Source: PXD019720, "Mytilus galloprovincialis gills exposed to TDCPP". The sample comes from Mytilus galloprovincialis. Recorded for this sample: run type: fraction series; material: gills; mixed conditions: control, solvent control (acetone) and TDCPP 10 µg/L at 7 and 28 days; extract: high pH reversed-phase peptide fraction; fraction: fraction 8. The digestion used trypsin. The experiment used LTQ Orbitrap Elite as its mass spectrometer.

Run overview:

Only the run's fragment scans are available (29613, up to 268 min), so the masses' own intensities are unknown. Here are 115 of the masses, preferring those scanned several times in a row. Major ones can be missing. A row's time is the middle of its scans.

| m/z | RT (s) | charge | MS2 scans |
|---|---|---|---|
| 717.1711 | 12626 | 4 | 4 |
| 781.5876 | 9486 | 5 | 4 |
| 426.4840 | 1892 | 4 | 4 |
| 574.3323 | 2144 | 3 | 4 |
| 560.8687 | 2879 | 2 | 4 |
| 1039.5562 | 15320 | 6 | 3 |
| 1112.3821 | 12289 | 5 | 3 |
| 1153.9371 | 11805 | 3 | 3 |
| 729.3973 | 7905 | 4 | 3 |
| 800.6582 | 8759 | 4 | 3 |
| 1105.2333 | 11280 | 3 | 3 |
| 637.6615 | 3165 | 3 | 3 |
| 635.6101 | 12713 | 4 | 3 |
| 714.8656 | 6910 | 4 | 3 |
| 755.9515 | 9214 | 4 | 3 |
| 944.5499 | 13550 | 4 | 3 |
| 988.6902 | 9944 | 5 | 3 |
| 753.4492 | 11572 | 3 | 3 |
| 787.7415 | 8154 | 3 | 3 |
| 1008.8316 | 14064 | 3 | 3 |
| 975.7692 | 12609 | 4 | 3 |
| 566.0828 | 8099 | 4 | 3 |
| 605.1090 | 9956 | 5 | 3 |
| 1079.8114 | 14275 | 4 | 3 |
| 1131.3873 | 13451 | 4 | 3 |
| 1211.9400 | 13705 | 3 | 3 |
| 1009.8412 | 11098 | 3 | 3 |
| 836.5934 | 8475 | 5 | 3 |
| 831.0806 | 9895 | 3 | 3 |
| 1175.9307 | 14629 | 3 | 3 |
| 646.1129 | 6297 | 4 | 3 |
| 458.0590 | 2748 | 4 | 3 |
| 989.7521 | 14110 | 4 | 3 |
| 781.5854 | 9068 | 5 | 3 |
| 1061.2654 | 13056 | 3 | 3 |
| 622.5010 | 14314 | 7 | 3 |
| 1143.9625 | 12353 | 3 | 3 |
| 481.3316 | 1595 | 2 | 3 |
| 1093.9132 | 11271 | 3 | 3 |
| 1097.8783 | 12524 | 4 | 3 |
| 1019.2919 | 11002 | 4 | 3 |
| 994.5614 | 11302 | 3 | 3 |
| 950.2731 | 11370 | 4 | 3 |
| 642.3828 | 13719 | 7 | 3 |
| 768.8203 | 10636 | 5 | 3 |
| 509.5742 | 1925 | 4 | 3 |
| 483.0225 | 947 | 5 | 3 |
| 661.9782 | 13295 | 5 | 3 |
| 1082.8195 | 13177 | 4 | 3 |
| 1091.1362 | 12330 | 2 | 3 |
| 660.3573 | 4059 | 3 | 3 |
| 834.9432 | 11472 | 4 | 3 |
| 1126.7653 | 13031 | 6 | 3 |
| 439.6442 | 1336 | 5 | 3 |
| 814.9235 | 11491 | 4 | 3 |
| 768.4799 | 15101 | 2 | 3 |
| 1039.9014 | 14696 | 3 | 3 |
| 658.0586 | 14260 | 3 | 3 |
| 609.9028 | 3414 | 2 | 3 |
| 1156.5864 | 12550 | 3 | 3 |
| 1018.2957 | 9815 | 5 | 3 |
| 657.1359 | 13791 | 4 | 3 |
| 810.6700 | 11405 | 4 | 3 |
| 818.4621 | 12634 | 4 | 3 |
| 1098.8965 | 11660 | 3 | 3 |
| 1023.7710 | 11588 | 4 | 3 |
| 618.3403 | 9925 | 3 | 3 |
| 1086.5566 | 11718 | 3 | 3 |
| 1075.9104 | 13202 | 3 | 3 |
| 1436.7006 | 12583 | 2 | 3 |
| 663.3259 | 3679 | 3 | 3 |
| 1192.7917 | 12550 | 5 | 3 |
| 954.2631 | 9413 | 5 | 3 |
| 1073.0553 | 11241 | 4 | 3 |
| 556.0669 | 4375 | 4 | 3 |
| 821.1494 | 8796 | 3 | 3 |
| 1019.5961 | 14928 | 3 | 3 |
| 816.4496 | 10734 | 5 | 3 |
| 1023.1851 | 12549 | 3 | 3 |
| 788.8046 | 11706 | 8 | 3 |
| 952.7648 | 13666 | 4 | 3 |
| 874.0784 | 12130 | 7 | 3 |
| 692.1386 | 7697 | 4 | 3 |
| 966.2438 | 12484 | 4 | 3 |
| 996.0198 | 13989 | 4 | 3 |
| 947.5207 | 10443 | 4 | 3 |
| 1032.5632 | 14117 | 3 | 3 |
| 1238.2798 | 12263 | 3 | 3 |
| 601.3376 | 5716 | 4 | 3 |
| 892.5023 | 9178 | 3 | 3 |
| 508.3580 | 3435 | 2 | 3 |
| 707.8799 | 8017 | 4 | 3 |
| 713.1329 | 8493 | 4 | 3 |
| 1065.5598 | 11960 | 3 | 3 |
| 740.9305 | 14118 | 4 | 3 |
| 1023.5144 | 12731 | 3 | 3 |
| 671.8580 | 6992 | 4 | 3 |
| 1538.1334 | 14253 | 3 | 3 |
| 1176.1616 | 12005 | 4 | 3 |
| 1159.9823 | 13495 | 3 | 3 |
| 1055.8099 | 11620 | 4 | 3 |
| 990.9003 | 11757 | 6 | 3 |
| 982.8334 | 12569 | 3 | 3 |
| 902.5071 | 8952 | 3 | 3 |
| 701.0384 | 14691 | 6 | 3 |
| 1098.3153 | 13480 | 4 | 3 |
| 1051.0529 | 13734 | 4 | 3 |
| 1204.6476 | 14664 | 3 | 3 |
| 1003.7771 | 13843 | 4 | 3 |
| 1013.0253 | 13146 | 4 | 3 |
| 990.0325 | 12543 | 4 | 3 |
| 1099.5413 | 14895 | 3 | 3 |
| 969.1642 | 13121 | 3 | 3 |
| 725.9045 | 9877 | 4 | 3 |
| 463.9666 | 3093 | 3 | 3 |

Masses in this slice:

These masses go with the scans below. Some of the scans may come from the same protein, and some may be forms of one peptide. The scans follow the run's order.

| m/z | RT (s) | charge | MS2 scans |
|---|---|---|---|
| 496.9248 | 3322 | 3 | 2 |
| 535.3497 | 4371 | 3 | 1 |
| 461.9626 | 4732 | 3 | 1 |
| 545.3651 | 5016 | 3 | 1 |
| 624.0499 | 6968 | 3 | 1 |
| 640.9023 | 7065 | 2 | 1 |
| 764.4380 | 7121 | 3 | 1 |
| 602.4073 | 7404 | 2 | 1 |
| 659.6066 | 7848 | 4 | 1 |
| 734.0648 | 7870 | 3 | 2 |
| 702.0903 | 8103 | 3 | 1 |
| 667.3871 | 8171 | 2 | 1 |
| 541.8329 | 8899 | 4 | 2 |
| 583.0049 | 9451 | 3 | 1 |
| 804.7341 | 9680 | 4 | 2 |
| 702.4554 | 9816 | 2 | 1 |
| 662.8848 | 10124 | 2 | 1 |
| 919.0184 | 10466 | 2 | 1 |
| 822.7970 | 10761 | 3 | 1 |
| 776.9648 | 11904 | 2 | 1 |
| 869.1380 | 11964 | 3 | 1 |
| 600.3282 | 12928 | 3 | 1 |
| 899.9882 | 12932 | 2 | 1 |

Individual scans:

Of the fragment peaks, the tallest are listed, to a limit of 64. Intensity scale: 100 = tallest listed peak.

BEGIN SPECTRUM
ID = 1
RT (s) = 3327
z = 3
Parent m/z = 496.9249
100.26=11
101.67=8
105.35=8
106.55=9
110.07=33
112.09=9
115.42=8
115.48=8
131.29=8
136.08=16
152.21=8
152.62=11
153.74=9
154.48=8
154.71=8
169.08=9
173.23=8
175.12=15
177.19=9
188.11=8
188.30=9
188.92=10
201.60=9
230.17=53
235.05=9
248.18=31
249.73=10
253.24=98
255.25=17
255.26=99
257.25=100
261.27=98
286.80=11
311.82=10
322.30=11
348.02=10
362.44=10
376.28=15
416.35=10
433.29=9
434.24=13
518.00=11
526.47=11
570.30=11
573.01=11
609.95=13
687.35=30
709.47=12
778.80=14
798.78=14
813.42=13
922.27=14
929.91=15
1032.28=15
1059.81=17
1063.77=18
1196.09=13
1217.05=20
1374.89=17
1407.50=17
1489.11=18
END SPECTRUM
Matched peaks: none
Possible peptides: unknown

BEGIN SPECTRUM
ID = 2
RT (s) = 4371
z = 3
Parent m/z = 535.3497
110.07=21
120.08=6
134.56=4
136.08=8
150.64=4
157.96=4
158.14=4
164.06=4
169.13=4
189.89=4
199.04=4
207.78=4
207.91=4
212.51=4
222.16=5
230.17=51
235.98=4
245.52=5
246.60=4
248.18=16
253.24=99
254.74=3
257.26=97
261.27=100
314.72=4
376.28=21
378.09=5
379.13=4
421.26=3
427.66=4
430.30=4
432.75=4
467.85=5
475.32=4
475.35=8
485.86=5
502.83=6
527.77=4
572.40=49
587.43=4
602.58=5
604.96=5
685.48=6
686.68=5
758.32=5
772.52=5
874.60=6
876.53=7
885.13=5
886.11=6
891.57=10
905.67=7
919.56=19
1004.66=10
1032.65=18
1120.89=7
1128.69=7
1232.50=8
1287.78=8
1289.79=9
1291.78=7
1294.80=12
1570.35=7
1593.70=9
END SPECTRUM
Matched peaks:
mz,ion
376.28,y1
475.35,y2
572.40,y3
685.48,y4
772.52,y5
587.43,b1
919.56,b5
1032.65,b6
891.57,a5
1004.66,a6
230.17,intact tag
Possible peptides:
#1 (+229.16)-K(+229.16)STGSLPVK(+229.16) 99%
Protein: PWWP domain-containing protein (MGAL_10B084722, A0A8B6FRZ9)

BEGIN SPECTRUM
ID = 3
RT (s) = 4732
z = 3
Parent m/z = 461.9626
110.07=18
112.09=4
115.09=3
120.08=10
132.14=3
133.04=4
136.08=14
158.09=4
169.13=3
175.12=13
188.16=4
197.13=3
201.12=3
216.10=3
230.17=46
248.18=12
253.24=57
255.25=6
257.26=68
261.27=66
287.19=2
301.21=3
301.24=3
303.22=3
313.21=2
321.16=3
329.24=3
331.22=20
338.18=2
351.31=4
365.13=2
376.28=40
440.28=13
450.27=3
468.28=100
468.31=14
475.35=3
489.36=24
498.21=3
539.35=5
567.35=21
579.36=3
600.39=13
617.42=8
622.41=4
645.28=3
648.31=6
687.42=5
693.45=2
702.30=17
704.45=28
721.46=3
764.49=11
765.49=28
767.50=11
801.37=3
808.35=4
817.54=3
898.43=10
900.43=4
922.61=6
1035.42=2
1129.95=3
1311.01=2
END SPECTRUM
Matched peaks:
mz,ion
376.28,y1
489.36,y2
617.42,y3
704.45,y4
817.54,y5
331.22,b1
468.28,b2
567.35,b3
600.39,y3-NH3
687.42,y4-NH3
450.27,b2-H2O
303.22,a1
440.28,a2
539.35,a3
110.07,Imm-H
230.17,intact tag
Possible peptides:
#1 (+229.16)-THVLSQLK(+229.16) 99%
Protein: alanine transaminase (MGAL_10B047857, A0A8B6EIW3)
Probable co-eluting peptide: (+229.16)-VRPVGFC(+57.02)YR (3+), giving y1 175.12, y2 338.18, y3 498.21, y4 645.28, y5 702.30, y6 801.37, y7 898.43

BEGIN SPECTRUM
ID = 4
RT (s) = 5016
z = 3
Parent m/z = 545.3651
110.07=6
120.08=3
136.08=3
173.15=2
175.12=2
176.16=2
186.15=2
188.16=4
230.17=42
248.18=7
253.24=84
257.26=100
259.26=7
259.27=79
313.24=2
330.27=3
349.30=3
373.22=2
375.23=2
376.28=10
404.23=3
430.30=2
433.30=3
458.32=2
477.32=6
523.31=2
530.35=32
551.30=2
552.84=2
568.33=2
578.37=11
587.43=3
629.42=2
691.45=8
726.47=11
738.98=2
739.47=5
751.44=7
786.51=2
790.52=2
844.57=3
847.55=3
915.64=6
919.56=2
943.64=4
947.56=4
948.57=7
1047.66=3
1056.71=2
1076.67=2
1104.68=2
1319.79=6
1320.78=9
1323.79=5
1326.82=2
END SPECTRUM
Matched peaks:
mz,ion
376.28,y1
477.32,y2
578.37,y3
691.45,y4
790.52,y5
847.55,y6
948.57,y7
1047.66,y8
587.43,b1
844.57,b4
943.64,b5
1056.71,b6
915.64,a5
230.17,intact tag
Possible peptides:
#1 (+229.16)-K(+229.16)VTGVITTK(+229.16) 90%
Protein: Oxysterol-binding protein 1 (MGAL_10B045262, A0A8B6HD93)
Probable co-eluting peptide: (+229.16)-SSFK(+229.16)PVPGK(+229.16) (3+), giving b2 404.23, y2 433.30, y3 530.35, b3 551.30, y4 629.42, y5 726.47, b6 1104.68

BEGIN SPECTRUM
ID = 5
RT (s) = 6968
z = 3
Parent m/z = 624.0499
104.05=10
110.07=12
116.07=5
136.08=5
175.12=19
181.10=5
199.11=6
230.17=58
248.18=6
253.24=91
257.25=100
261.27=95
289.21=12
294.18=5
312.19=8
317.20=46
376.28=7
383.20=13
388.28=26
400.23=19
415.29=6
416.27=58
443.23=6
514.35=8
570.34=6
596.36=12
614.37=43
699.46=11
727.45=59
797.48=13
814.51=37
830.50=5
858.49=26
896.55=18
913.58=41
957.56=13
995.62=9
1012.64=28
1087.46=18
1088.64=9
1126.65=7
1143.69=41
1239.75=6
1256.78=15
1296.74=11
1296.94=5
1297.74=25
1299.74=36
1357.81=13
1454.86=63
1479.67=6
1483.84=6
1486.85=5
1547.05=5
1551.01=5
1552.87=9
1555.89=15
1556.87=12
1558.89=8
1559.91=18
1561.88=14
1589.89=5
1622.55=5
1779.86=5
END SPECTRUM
Matched peaks:
mz,ion
175.12,y1
400.23,y3
814.51,y5
913.58,y6
1012.64,y7
1143.69,y8
1256.78,y9
1357.81,y10
1454.86,y11
317.20,b1
416.27,b2
614.37,b4
727.45,b5
858.49,b6
957.56,b7
383.20,y3-NH3
797.48,y5-NH3
896.55,y6-NH3
995.62,y7-NH3
1126.65,y8-NH3
1239.75,y9-NH3
596.36,b4-H2O
289.21,a1
388.28,a2
699.46,a5
830.50,a6
181.10,internal-PT-H2O
199.11,internal-PT
294.18,internal-PTL-H2O
312.19,internal-PTL
415.29,internal-GK(+229.16)
443.23,internal-PTLM
514.35,internal-VGK(+229.16)
104.05,Imm-M
230.17,intact tag
Possible peptides:
#1 (+229.16)-SVPTLMVVGK(+229.16)PQR 99%
Protein: Thioredoxin domain-containing protein 17 (MGAL_10B091914, A0A8B6C797)

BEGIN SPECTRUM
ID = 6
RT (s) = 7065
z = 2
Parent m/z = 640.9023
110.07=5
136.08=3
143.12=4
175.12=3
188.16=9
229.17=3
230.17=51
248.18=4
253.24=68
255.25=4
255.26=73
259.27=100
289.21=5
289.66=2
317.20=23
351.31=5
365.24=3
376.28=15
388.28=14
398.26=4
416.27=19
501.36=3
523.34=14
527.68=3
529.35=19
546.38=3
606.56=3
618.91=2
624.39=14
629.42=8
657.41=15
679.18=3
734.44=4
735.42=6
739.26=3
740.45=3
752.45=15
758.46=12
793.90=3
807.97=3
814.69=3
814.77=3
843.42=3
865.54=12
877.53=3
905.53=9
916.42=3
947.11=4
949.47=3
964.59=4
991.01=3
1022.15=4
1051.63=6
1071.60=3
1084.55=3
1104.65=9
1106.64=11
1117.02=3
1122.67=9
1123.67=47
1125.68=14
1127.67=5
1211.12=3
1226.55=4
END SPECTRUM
Matched peaks:
mz,ion
376.28,y1
523.34,y2
624.39,y3
752.45,y4
865.54,y5
317.20,b1
416.27,b2
529.35,b3
657.41,b4
758.46,b5
905.53,b6
734.44,y4-H2O
735.42,y4-NH3
398.26,b2-H2O
740.45,b5-H2O
289.21,a1
388.28,a2
501.36,a3
629.42,a4
230.17,intact tag
Possible peptides:
#1 (+229.16)-SVLQTFK(+229.16) 99%
Protein: alanine transaminase (MGAL_10B047857, A0A8B6EIW3)

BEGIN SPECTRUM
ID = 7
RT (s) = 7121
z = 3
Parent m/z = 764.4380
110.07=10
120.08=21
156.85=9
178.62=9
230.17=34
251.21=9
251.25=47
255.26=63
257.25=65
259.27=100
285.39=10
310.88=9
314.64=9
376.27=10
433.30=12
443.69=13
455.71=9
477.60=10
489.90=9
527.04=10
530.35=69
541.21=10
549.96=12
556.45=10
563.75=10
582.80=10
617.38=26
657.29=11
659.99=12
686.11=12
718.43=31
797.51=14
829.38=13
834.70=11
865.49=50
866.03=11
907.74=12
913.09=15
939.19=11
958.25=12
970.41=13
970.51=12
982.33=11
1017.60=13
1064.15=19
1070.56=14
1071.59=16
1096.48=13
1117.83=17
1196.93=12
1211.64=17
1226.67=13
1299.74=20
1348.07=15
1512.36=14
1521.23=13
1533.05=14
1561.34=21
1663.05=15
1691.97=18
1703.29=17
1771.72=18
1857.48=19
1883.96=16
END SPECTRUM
Matched peaks:
mz,ion
376.27,y1
433.30,y2
530.35,y3
617.38,y4
718.43,y5
865.49,y6
120.08,Imm-F
230.17,intact tag
Possible peptides:
#1 (+229.16)-FK(+229.16)GTYGNTVFTSPGK(+229.16) 99%
Protein: Uncharacterized protein (MGAL_10B011397, A0A8B6EQD2)

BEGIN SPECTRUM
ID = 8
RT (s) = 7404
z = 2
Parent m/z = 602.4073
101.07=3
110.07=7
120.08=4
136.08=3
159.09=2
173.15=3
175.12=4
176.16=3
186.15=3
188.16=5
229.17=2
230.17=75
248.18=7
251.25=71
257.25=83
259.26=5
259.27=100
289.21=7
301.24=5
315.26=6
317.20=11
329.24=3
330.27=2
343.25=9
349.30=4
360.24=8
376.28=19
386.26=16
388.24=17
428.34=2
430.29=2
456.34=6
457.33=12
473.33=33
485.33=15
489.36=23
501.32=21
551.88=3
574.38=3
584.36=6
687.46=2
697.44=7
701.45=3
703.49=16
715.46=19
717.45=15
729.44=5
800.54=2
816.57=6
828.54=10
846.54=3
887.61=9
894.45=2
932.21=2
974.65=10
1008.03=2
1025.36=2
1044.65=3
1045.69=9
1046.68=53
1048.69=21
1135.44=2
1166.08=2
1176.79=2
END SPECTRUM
Matched peaks:
mz,ion
376.28,y1
489.36,y2
703.49,y4
816.57,y5
887.61,y6
317.20,b1
388.24,b2
501.32,b3
715.46,b5
828.54,b6
584.36,b4-H2O
697.44,b5-H2O
289.21,a1
360.24,a2
473.33,a3
687.46,a5
230.17,intact tag
Possible peptides:
#1 (+229.16)-SALTILK(+229.16) 50%
Protein: Proteasome subunit alpha type (MGAL_10B062680, A0A8B6FI99), if the peptide is right

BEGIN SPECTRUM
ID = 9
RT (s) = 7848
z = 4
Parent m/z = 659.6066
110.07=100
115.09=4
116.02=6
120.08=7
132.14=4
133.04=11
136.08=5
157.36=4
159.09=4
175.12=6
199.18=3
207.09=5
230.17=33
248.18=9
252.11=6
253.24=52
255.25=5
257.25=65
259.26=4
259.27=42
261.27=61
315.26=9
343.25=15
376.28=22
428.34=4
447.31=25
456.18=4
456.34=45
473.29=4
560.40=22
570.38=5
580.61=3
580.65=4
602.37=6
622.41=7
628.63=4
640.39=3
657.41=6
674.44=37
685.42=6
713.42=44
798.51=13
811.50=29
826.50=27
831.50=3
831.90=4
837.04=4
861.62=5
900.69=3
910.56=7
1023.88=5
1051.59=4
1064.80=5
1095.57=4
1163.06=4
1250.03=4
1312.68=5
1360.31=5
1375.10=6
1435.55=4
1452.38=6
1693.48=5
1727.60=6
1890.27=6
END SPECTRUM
Matched peaks:
mz,ion
376.28,y1
447.31,y2
560.40,y3
674.44,y4
811.50,y5
910.56,y6
343.25,b1
456.34,b2
713.42,b4
826.50,b5
657.41,y4-NH3
315.26,a1
428.34,a2
798.51,a5
252.11,internal-HN
110.07,Imm-H
133.04,Imm-C(cam)
230.17,intact tag
Possible peptides:
#1 (+229.16)-LLPC(+57.02)LHSLC(+57.02)NQC(+57.02)VHNLAK(+229.16) 99%
Protein: a variant or close relative of Uncharacterized protein (MGAL_10B011397, A0A8B6EQD2)

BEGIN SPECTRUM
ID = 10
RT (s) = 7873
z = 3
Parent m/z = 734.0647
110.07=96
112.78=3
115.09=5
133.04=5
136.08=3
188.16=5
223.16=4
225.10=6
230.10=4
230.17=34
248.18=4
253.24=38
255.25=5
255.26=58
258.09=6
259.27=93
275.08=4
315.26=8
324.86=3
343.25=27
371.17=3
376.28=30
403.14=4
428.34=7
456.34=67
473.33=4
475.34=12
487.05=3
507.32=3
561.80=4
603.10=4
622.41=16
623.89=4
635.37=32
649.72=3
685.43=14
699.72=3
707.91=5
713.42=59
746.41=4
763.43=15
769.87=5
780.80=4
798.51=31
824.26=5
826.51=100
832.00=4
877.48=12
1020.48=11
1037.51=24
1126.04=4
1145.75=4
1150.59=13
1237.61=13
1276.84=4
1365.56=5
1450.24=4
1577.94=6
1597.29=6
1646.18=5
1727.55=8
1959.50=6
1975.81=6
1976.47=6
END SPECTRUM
Matched peaks:
mz,ion
376.28,y1
475.34,y2
635.37,y3
763.43,y4
877.48,y5
1037.51,y6
1150.59,y7
1237.61,y8
343.25,b1
456.34,b2
713.42,b4
826.51,b5
746.41,y4-NH3
1020.48,y6-NH3
315.26,a1
428.34,a2
685.43,a4
798.51,a5
225.10,internal-HS
230.10,internal-PC(+57.02)-CO
258.09,internal-PC(+57.02)
275.08,internal-C(+57.02)N
371.17,internal-LPC(+57.02)
403.14,internal-C(+57.02)NQ
110.07,Imm-H
133.04,Imm-C(cam)
230.17,intact tag
Possible peptides:
#1 (+229.16)-LLPC(+57.02)LHSLC(+57.02)NQC(+57.02)VK(+229.16) 99%
Protein: Uncharacterized protein (MGAL_10B011397, A0A8B6EQD2)

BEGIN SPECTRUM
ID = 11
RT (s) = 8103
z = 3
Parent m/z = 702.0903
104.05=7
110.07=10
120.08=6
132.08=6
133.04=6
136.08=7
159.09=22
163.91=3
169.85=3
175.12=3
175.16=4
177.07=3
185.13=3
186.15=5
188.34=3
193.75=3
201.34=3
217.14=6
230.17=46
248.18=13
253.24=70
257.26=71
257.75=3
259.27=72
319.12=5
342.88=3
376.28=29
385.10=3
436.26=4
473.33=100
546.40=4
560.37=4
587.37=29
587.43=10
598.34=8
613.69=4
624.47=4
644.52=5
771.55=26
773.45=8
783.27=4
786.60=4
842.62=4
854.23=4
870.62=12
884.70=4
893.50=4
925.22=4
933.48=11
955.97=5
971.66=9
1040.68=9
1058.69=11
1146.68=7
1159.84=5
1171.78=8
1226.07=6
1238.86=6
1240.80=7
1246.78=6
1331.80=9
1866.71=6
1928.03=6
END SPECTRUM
Matched peaks:
mz,ion
376.28,y1
473.33,y2
587.37,y3
773.45,y4
933.48,y5
587.43,b1
771.55,b3
870.62,b4
971.66,b5
1058.69,b6
1171.78,b7
1331.80,b8
1040.68,b6-H2O
842.62,a4
133.04,Imm-C(cam)
159.09,Imm-W
230.17,intact tag
Possible peptides:
#1 (+229.16)-K(+229.16)LAVTSLC(+57.02)WNPK(+229.16) 99%
Protein: Dynein intermediate chain 1, axonemal (MGAL_10B006669, A0A8B6GJK9)

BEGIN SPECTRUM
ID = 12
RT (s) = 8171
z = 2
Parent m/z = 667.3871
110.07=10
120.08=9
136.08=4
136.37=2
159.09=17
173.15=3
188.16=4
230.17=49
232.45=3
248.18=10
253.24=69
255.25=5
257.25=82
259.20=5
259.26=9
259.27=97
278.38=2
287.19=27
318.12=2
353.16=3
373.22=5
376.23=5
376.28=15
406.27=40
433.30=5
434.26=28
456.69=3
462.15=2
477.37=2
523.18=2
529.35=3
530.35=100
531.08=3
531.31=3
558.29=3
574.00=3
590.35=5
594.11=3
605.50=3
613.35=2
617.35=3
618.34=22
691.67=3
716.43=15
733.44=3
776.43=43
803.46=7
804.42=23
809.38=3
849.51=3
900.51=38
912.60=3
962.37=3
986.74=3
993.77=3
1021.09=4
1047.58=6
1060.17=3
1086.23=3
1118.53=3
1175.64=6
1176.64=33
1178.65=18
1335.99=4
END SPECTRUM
Matched peaks:
mz,ion
376.28,y1
433.30,y2
530.35,y3
716.43,y4
803.46,y5
900.51,y6
1047.58,y7
287.19,b1
434.26,b2
531.31,b3
618.34,b4
804.42,b5
259.20,a1
406.27,a2
590.35,a4
776.43,a5
120.08,Imm-F
159.09,Imm-W
230.17,intact tag
Possible peptides:
#1 (+229.16)-GFPSWPGK(+229.16) 99%
Protein: PWWP domain-containing protein (MGAL_10B084722, A0A8B6FRZ9)

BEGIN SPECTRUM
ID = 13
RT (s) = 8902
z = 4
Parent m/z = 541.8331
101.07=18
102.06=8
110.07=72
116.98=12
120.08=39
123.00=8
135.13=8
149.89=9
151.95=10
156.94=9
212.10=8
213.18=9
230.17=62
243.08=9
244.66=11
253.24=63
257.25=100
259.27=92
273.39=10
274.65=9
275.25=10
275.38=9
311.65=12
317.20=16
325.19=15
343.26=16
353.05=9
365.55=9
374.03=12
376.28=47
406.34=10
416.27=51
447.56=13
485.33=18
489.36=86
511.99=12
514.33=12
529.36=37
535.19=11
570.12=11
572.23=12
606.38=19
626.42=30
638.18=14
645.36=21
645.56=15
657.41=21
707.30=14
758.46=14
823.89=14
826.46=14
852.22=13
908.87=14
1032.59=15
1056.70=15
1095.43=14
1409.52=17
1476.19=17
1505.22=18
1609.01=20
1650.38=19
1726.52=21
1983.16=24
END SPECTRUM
Compared with scan 6, the neutral mass is about 883.51 Da heavier. Shared peaks include that scan's b1, b2, b3, b4, b5 and y1.
Matched peaks:
mz,ion
376.28,y1
489.36,y2
626.42,y3
317.20,b1
416.27,b2
529.36,b3
657.41,b4
758.46,b5
606.38,internal-TFK(+229.16)
101.07,Imm-Q
102.06,Imm-E
110.07,Imm-H
120.08,Imm-F
230.17,intact tag
Possible peptides:
#1 (+229.16)-SVLQTFK(+229.16)EFHLK(+229.16) 99%
Protein: alanine transaminase (MGAL_10B047857, A0A8B6EIW3)

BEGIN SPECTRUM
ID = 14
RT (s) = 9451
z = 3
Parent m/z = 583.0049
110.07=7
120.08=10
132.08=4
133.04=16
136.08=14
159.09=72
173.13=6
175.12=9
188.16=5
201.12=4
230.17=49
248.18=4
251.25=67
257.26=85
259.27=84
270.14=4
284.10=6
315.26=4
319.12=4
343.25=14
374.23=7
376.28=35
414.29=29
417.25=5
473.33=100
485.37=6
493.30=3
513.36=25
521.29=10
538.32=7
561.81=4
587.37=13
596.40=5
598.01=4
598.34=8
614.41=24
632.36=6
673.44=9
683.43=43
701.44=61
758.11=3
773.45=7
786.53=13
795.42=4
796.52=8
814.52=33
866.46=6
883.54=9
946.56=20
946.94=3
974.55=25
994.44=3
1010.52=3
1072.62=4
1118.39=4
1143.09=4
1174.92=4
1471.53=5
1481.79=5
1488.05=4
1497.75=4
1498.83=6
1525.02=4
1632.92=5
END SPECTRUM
Against scan 11, the neutral mass is about 357.26 Da lighter. Recurring here: scan 11's y1, y2, y3 and y4. Shifted by that mass: that scan's b3 to 414.29 (b2 here), b4 to 513.36 (b3 here), b5 to 614.41 (b4 here), b6 to 701.44 (b5 here), b7 to 814.52 (b6 here).
Matched peaks:
mz,ion
376.28,y1
473.33,y2
587.37,y3
773.45,y4
343.25,b1
414.29,b2
513.36,b3
614.41,b4
701.44,b5
814.52,b6
974.55,b7
596.40,b4-H2O
683.43,b5-H2O
796.52,b6-H2O
315.26,a1
485.37,a3
673.44,a5
786.53,a6
946.56,a7
173.13,internal-VT-CO
201.12,internal-VT
133.04,Imm-C(cam)
159.09,Imm-W
230.17,intact tag
Possible peptides:
#1 (+229.16)-LAVTSLC(+57.02)WNPK(+229.16) 99%
Protein: Dynein intermediate chain 1, axonemal (MGAL_10B006669, A0A8B6GJK9)

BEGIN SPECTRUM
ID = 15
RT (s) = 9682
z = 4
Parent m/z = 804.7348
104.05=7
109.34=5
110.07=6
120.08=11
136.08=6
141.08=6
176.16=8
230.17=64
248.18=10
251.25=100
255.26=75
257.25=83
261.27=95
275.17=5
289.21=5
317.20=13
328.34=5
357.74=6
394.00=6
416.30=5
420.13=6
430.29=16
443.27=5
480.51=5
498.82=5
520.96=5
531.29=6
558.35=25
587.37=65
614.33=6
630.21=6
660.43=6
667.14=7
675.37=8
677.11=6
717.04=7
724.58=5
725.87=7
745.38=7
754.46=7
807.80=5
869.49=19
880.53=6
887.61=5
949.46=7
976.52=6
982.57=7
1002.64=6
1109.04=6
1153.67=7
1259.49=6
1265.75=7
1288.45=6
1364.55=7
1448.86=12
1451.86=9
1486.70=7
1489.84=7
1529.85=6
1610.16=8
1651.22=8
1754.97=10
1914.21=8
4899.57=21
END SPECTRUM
Matched peaks:
mz,ion
587.37,y4
1448.86,y10
317.20,b1
430.29,b2
558.35,b3
754.46,b5
869.49,b6
982.57,b7
289.21,a1
136.08,Imm-Y
230.17,intact tag
Possible peptides:
#1 (+229.16)-SIQPVDIK(+229.16)DTVLGQYVGK(+229.16)PGGK(+229.16) 90%
Protein: Glucose-6-phosphate 1-dehydrogenase (MGAL_10B052569, A0A8B6F4F8)

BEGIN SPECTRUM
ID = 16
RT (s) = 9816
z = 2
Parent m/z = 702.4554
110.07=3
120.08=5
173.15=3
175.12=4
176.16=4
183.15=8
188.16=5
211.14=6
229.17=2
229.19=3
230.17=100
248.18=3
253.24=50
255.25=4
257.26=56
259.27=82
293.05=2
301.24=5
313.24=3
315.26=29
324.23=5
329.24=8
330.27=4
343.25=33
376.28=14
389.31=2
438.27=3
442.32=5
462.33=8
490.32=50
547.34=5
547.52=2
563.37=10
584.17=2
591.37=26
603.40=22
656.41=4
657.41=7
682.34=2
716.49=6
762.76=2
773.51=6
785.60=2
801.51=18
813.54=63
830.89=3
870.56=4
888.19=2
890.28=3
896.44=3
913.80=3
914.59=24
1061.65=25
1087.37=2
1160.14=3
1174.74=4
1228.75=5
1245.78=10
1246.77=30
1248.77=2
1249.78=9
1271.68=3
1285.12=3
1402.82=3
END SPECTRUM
Matched peaks:
mz,ion
376.28,y1
603.40,y3
716.49,y4
813.54,y5
1061.65,y7
343.25,b1
490.32,b2
591.37,b3
801.51,b5
914.59,b6
315.26,a1
462.33,a2
563.37,a3
773.51,a5
183.15,internal-PL-CO
211.14,internal-PL
324.23,internal-PLL
438.27,internal-PLLN
120.08,Imm-F
230.17,intact tag
Possible peptides:
#1 (+229.16)-IFTPLLNK(+229.16) 99%
Protein: Glucose-6-phosphate 1-dehydrogenase (MGAL_10B052569, A0A8B6F4F8)

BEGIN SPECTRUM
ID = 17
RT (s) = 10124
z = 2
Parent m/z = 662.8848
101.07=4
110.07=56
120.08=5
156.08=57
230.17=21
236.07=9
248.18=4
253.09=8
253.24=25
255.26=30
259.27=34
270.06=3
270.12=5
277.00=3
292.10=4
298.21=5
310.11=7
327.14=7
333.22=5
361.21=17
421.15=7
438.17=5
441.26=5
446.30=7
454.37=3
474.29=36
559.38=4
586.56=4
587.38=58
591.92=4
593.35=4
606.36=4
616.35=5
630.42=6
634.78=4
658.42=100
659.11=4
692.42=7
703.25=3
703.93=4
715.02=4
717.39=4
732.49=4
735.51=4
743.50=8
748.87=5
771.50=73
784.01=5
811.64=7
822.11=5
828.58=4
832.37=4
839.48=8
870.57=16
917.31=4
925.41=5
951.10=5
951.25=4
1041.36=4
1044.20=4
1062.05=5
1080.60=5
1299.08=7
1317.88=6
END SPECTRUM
Matched peaks:
mz,ion
156.08,y1
270.12,y2
327.14,y3
361.21,b1
474.29,b2
587.38,b3
658.42,b4
771.50,b5
870.57,b6
253.09,y2-NH3
310.11,y3-NH3
438.17,y4-NH3
333.22,a1
446.30,a2
559.38,a3
630.42,a4
743.50,a5
298.21,internal-LLA
101.07,Imm-Q
110.07,Imm-H
230.17,intact tag
Possible peptides:
#1 (+229.16)-MLLALVQGNH 99%
Protein: Annexin (MGAL_10B044679, A0A8B6DAC4)

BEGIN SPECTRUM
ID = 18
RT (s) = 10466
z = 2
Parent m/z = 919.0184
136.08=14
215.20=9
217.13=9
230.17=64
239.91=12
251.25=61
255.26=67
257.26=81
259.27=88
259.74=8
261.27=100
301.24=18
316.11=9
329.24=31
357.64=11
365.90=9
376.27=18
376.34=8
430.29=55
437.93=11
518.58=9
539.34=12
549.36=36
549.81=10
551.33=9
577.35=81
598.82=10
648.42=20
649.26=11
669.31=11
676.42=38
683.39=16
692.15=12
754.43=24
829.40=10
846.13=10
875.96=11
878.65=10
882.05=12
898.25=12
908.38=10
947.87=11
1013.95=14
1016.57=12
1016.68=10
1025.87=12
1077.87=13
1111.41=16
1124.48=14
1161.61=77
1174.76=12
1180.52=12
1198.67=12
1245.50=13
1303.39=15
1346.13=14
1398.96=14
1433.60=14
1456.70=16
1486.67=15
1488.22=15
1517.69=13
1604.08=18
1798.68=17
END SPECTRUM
Matched peaks:
mz,ion
376.27,y1
539.34,y2
683.39,y4
754.43,y5
1161.61,y8
329.24,b1
430.29,b2
577.35,b3
676.42,b4
301.24,a1
549.36,a3
648.42,a4
136.08,Imm-Y
230.17,intact tag
Possible peptides:
#1 (+229.16)-VTFVPFYAGSYK(+229.16) 99%
Protein: Uncharacterized protein (MGAL_10B011397, A0A8B6EQD2)

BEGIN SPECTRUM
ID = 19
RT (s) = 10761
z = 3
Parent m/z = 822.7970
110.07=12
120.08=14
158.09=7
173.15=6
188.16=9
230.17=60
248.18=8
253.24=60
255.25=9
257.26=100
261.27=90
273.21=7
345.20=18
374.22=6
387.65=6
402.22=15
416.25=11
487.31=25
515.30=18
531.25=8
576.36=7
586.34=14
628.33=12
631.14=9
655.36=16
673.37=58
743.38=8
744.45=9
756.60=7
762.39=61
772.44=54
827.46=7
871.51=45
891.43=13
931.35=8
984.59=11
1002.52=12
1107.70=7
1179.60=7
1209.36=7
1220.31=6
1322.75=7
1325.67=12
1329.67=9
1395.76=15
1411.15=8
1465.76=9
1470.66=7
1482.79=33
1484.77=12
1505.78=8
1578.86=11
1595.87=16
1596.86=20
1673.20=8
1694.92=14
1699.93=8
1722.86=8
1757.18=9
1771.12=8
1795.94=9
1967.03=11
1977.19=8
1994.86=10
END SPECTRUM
Matched peaks:
mz,ion
762.39,y7
891.43,y8
1395.76,y10
1482.79,y11
1595.87,y12
1694.92,y13
345.20,b1
402.22,b2
515.30,b3
586.34,b4
673.37,b5
772.44,b6
871.51,b7
984.59,b8
158.09,y1-NH3
1465.76,y11-NH3
1578.86,y12-NH3
655.36,b5-H2O
374.22,a2
487.31,a3
744.45,a6
531.25,internal-PFGTQ
120.08,Imm-F
230.17,intact tag
1596.86,y12 isotope
Possible peptides:
#1 (+229.16)-DGIASVVISFK(+229.16)EPFGTQGR 99%
Protein: Glucose-6-phosphate 1-dehydrogenase (MGAL_10B052569, A0A8B6F4F8)

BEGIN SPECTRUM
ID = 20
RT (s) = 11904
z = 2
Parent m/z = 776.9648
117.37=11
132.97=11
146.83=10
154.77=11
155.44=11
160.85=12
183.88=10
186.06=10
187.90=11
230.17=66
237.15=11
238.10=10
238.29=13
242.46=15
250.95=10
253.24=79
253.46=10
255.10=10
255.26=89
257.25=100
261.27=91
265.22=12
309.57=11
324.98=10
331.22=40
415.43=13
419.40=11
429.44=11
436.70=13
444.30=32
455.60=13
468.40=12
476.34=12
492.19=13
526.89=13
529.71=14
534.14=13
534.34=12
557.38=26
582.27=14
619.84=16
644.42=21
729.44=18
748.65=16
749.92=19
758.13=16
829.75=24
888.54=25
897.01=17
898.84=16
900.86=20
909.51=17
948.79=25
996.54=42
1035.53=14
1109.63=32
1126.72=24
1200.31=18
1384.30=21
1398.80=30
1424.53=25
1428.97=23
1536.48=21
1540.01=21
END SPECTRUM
Matched peaks:
mz,ion
534.34,y3
909.51,y6
996.54,y7
1109.63,y8
331.22,b1
444.30,b2
557.38,b3
644.42,b4
888.54,b6
230.17,intact tag
Possible peptides:
#1 (+229.16)-TILSMLMTGK(+229.16) 99%
Protein: alanine transaminase (MGAL_10B047857, A0A8B6EIW3)

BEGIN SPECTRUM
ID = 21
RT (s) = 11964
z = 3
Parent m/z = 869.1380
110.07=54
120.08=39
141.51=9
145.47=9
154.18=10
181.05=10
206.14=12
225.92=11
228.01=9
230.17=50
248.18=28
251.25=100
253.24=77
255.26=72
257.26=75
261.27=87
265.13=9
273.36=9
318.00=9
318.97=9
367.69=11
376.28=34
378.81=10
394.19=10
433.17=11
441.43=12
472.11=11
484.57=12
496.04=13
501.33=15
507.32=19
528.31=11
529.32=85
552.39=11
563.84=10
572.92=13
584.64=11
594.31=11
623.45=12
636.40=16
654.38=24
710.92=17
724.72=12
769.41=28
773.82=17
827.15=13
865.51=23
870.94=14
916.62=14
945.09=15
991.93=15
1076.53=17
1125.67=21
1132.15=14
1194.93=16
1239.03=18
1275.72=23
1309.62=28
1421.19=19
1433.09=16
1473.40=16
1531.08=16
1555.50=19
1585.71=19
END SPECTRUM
Matched peaks:
mz,ion
376.28,y1
507.32,y2
654.38,y3
769.41,y4
1076.53,y7
870.94,y13 2+
865.51,b3
1125.67,b5
120.08,Imm-F
230.17,intact tag
Possible peptides:
#1 (+229.16)-YK(+229.16)DLFAVSFGSYDFMK(+229.16) 90%
Protein: Dynein intermediate chain 1, axonemal (MGAL_10B006669, A0A8B6GJK9)

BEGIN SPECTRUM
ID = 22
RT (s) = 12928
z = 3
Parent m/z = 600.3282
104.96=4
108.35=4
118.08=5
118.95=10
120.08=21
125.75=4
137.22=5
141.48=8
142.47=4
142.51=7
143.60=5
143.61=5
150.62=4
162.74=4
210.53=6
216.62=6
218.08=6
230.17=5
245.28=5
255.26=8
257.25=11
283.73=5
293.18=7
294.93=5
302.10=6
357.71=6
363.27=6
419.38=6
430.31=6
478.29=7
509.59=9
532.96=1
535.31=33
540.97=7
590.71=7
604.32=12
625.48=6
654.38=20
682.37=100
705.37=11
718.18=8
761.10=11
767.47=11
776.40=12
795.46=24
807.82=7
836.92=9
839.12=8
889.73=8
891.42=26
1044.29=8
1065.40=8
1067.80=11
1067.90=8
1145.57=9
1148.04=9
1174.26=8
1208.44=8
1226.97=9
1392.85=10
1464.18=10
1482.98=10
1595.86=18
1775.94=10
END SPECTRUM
Matched peaks:
mz,ion
604.32,y5
705.37,y6
776.40,y7
891.42,y8
478.29,b2
535.31,b3
682.37,b4
795.46,b5
654.38,a4
767.47,a5
120.08,Imm-F
230.17,intact tag
Possible peptides:
#1 (+229.16)-TFGFLLDATSGVWR 99%
Protein: Uncharacterized protein (MGAL_10B011397, A0A8B6EQD2)

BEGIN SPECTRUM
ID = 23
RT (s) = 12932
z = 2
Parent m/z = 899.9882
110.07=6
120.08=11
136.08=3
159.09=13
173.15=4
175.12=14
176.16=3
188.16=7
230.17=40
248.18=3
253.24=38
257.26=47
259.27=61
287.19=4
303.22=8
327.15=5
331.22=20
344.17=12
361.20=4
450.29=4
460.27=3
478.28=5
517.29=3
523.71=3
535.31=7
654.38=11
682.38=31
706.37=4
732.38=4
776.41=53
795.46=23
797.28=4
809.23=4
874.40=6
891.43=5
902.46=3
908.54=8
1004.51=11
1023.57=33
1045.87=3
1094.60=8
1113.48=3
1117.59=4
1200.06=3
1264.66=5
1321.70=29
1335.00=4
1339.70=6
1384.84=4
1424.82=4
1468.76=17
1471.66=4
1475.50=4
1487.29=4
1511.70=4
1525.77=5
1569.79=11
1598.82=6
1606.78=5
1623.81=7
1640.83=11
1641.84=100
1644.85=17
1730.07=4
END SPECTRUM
The same neutral mass as scan 22, in a different charge state and at about the same time. Shared peaks include that scan's b2, b3, b4, b5, y7 and y8.
Matched peaks:
mz,ion
175.12,y1
361.20,y2
460.27,y3
517.29,y4
776.41,y7
891.43,y8
1004.51,y9
1117.59,y10
1264.66,y11
1321.70,y12
1468.76,y13
331.22,b1
478.28,b2
535.31,b3
682.38,b4
795.46,b5
908.54,b6
1023.57,b7
1094.60,b8
1339.70,b11
344.17,y2-NH3
874.40,y8-NH3
303.22,a1
450.29,a2
654.38,a4
120.08,Imm-F
159.09,Imm-W
230.17,intact tag
Possible peptides:
#1 (+229.16)-TFGFLLDATSGVWR 99%
Protein: Uncharacterized protein (MGAL_10B011397, A0A8B6EQD2)

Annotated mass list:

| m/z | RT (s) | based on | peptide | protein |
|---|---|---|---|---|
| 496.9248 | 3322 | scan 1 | unassigned | - |
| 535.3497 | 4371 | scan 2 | (+229.16)-K(+229.16)STGSLPVK(+229.16) | PWWP domain-containing protein (A0A8B6FRZ9) |
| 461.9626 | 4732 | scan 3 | (+229.16)-THVLSQLK(+229.16) | alanine transaminase (A0A8B6EIW3) |
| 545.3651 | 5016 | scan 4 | (+229.16)-K(+229.16)VTGVITTK(+229.16) | Oxysterol-binding protein 1 (A0A8B6HD93) |
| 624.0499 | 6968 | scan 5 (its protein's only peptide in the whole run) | (+229.16)-SVPTLMVVGK(+229.16)PQR | Thioredoxin domain-containing protein 17 (A0A8B6C797) (rests on one peptide) |
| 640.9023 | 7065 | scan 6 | (+229.16)-SVLQTFK(+229.16) | alanine transaminase (A0A8B6EIW3) |
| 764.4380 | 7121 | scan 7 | (+229.16)-FK(+229.16)GTYGNTVFTSPGK(+229.16) | Uncharacterized protein (A0A8B6EQD2) |
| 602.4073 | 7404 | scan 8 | (+229.16)-SALTILK(+229.16) (uncertain) | Proteasome subunit alpha type (A0A8B6FI99), if the peptide is right |
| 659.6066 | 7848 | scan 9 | (+229.16)-LLPC(+57.02)LHSLC(+57.02)NQC(+57.02)VHNLAK(+229.16) | a variant or close relative of Uncharacterized protein (A0A8B6EQD2) |
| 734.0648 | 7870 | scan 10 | (+229.16)-LLPC(+57.02)LHSLC(+57.02)NQC(+57.02)VK(+229.16) | Uncharacterized protein (A0A8B6EQD2) |
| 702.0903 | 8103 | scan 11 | (+229.16)-K(+229.16)LAVTSLC(+57.02)WNPK(+229.16) | Dynein intermediate chain 1, axonemal (A0A8B6GJK9) |
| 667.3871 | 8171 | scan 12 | (+229.16)-GFPSWPGK(+229.16) | PWWP domain-containing protein (A0A8B6FRZ9) |
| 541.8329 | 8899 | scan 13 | (+229.16)-SVLQTFK(+229.16)EFHLK(+229.16) | alanine transaminase (A0A8B6EIW3) |
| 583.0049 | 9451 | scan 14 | (+229.16)-LAVTSLC(+57.02)WNPK(+229.16) | Dynein intermediate chain 1, axonemal (A0A8B6GJK9) |
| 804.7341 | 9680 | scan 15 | (+229.16)-SIQPVDIK(+229.16)DTVLGQYVGK(+229.16)PGGK(+229.16) | Glucose-6-phosphate 1-dehydrogenase (A0A8B6F4F8) |
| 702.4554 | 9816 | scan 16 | (+229.16)-IFTPLLNK(+229.16) | Glucose-6-phosphate 1-dehydrogenase (A0A8B6F4F8) |
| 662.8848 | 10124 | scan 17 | (+229.16)-MLLALVQGNH | Annexin (A0A8B6DAC4) |
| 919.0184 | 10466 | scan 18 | (+229.16)-VTFVPFYAGSYK(+229.16) | Uncharacterized protein (A0A8B6EQD2) |
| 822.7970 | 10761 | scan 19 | (+229.16)-DGIASVVISFK(+229.16)EPFGTQGR | Glucose-6-phosphate 1-dehydrogenase (A0A8B6F4F8) |
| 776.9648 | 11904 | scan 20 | (+229.16)-TILSMLMTGK(+229.16) | alanine transaminase (A0A8B6EIW3) |
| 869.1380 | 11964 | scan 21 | (+229.16)-YK(+229.16)DLFAVSFGSYDFMK(+229.16) | Dynein intermediate chain 1, axonemal (A0A8B6GJK9) |
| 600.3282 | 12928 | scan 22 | (+229.16)-TFGFLLDATSGVWR | Uncharacterized protein (A0A8B6EQD2) |
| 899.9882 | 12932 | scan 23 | (+229.16)-TFGFLLDATSGVWR | Uncharacterized protein (A0A8B6EQD2) |

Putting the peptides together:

- Scans 2 and 12: 2 peptides of PWWP domain-containing protein (MGAL_10B084722, A0A8B6FRZ9). These scans cover residues 17-24 and 173-181 of its 219 residues.
- Scans 3, 6, 13 and 20: 4 peptides of alanine transaminase (MGAL_10B047857, A0A8B6EIW3). These scans cover residues 163-172, 377-384 and 476-487 of its 493 residues.
- Scans 7, 9, 10, 18, 22 and 23: 5 peptides of Uncharacterized protein (MGAL_10B011397, A0A8B6EQD2) or of its close relatives.
- Scans 11, 14 and 21: 3 peptides of Dynein intermediate chain 1, axonemal (MGAL_10B006669, A0A8B6GJK9). These scans cover residues 328-355 of its 715 residues.
- Scans 15, 16 and 19: 3 peptides of Glucose-6-phosphate 1-dehydrogenase (MGAL_10B052569, A0A8B6F4F8). These scans cover residues 260-278, 326-347 and 497-504 of its 552 residues.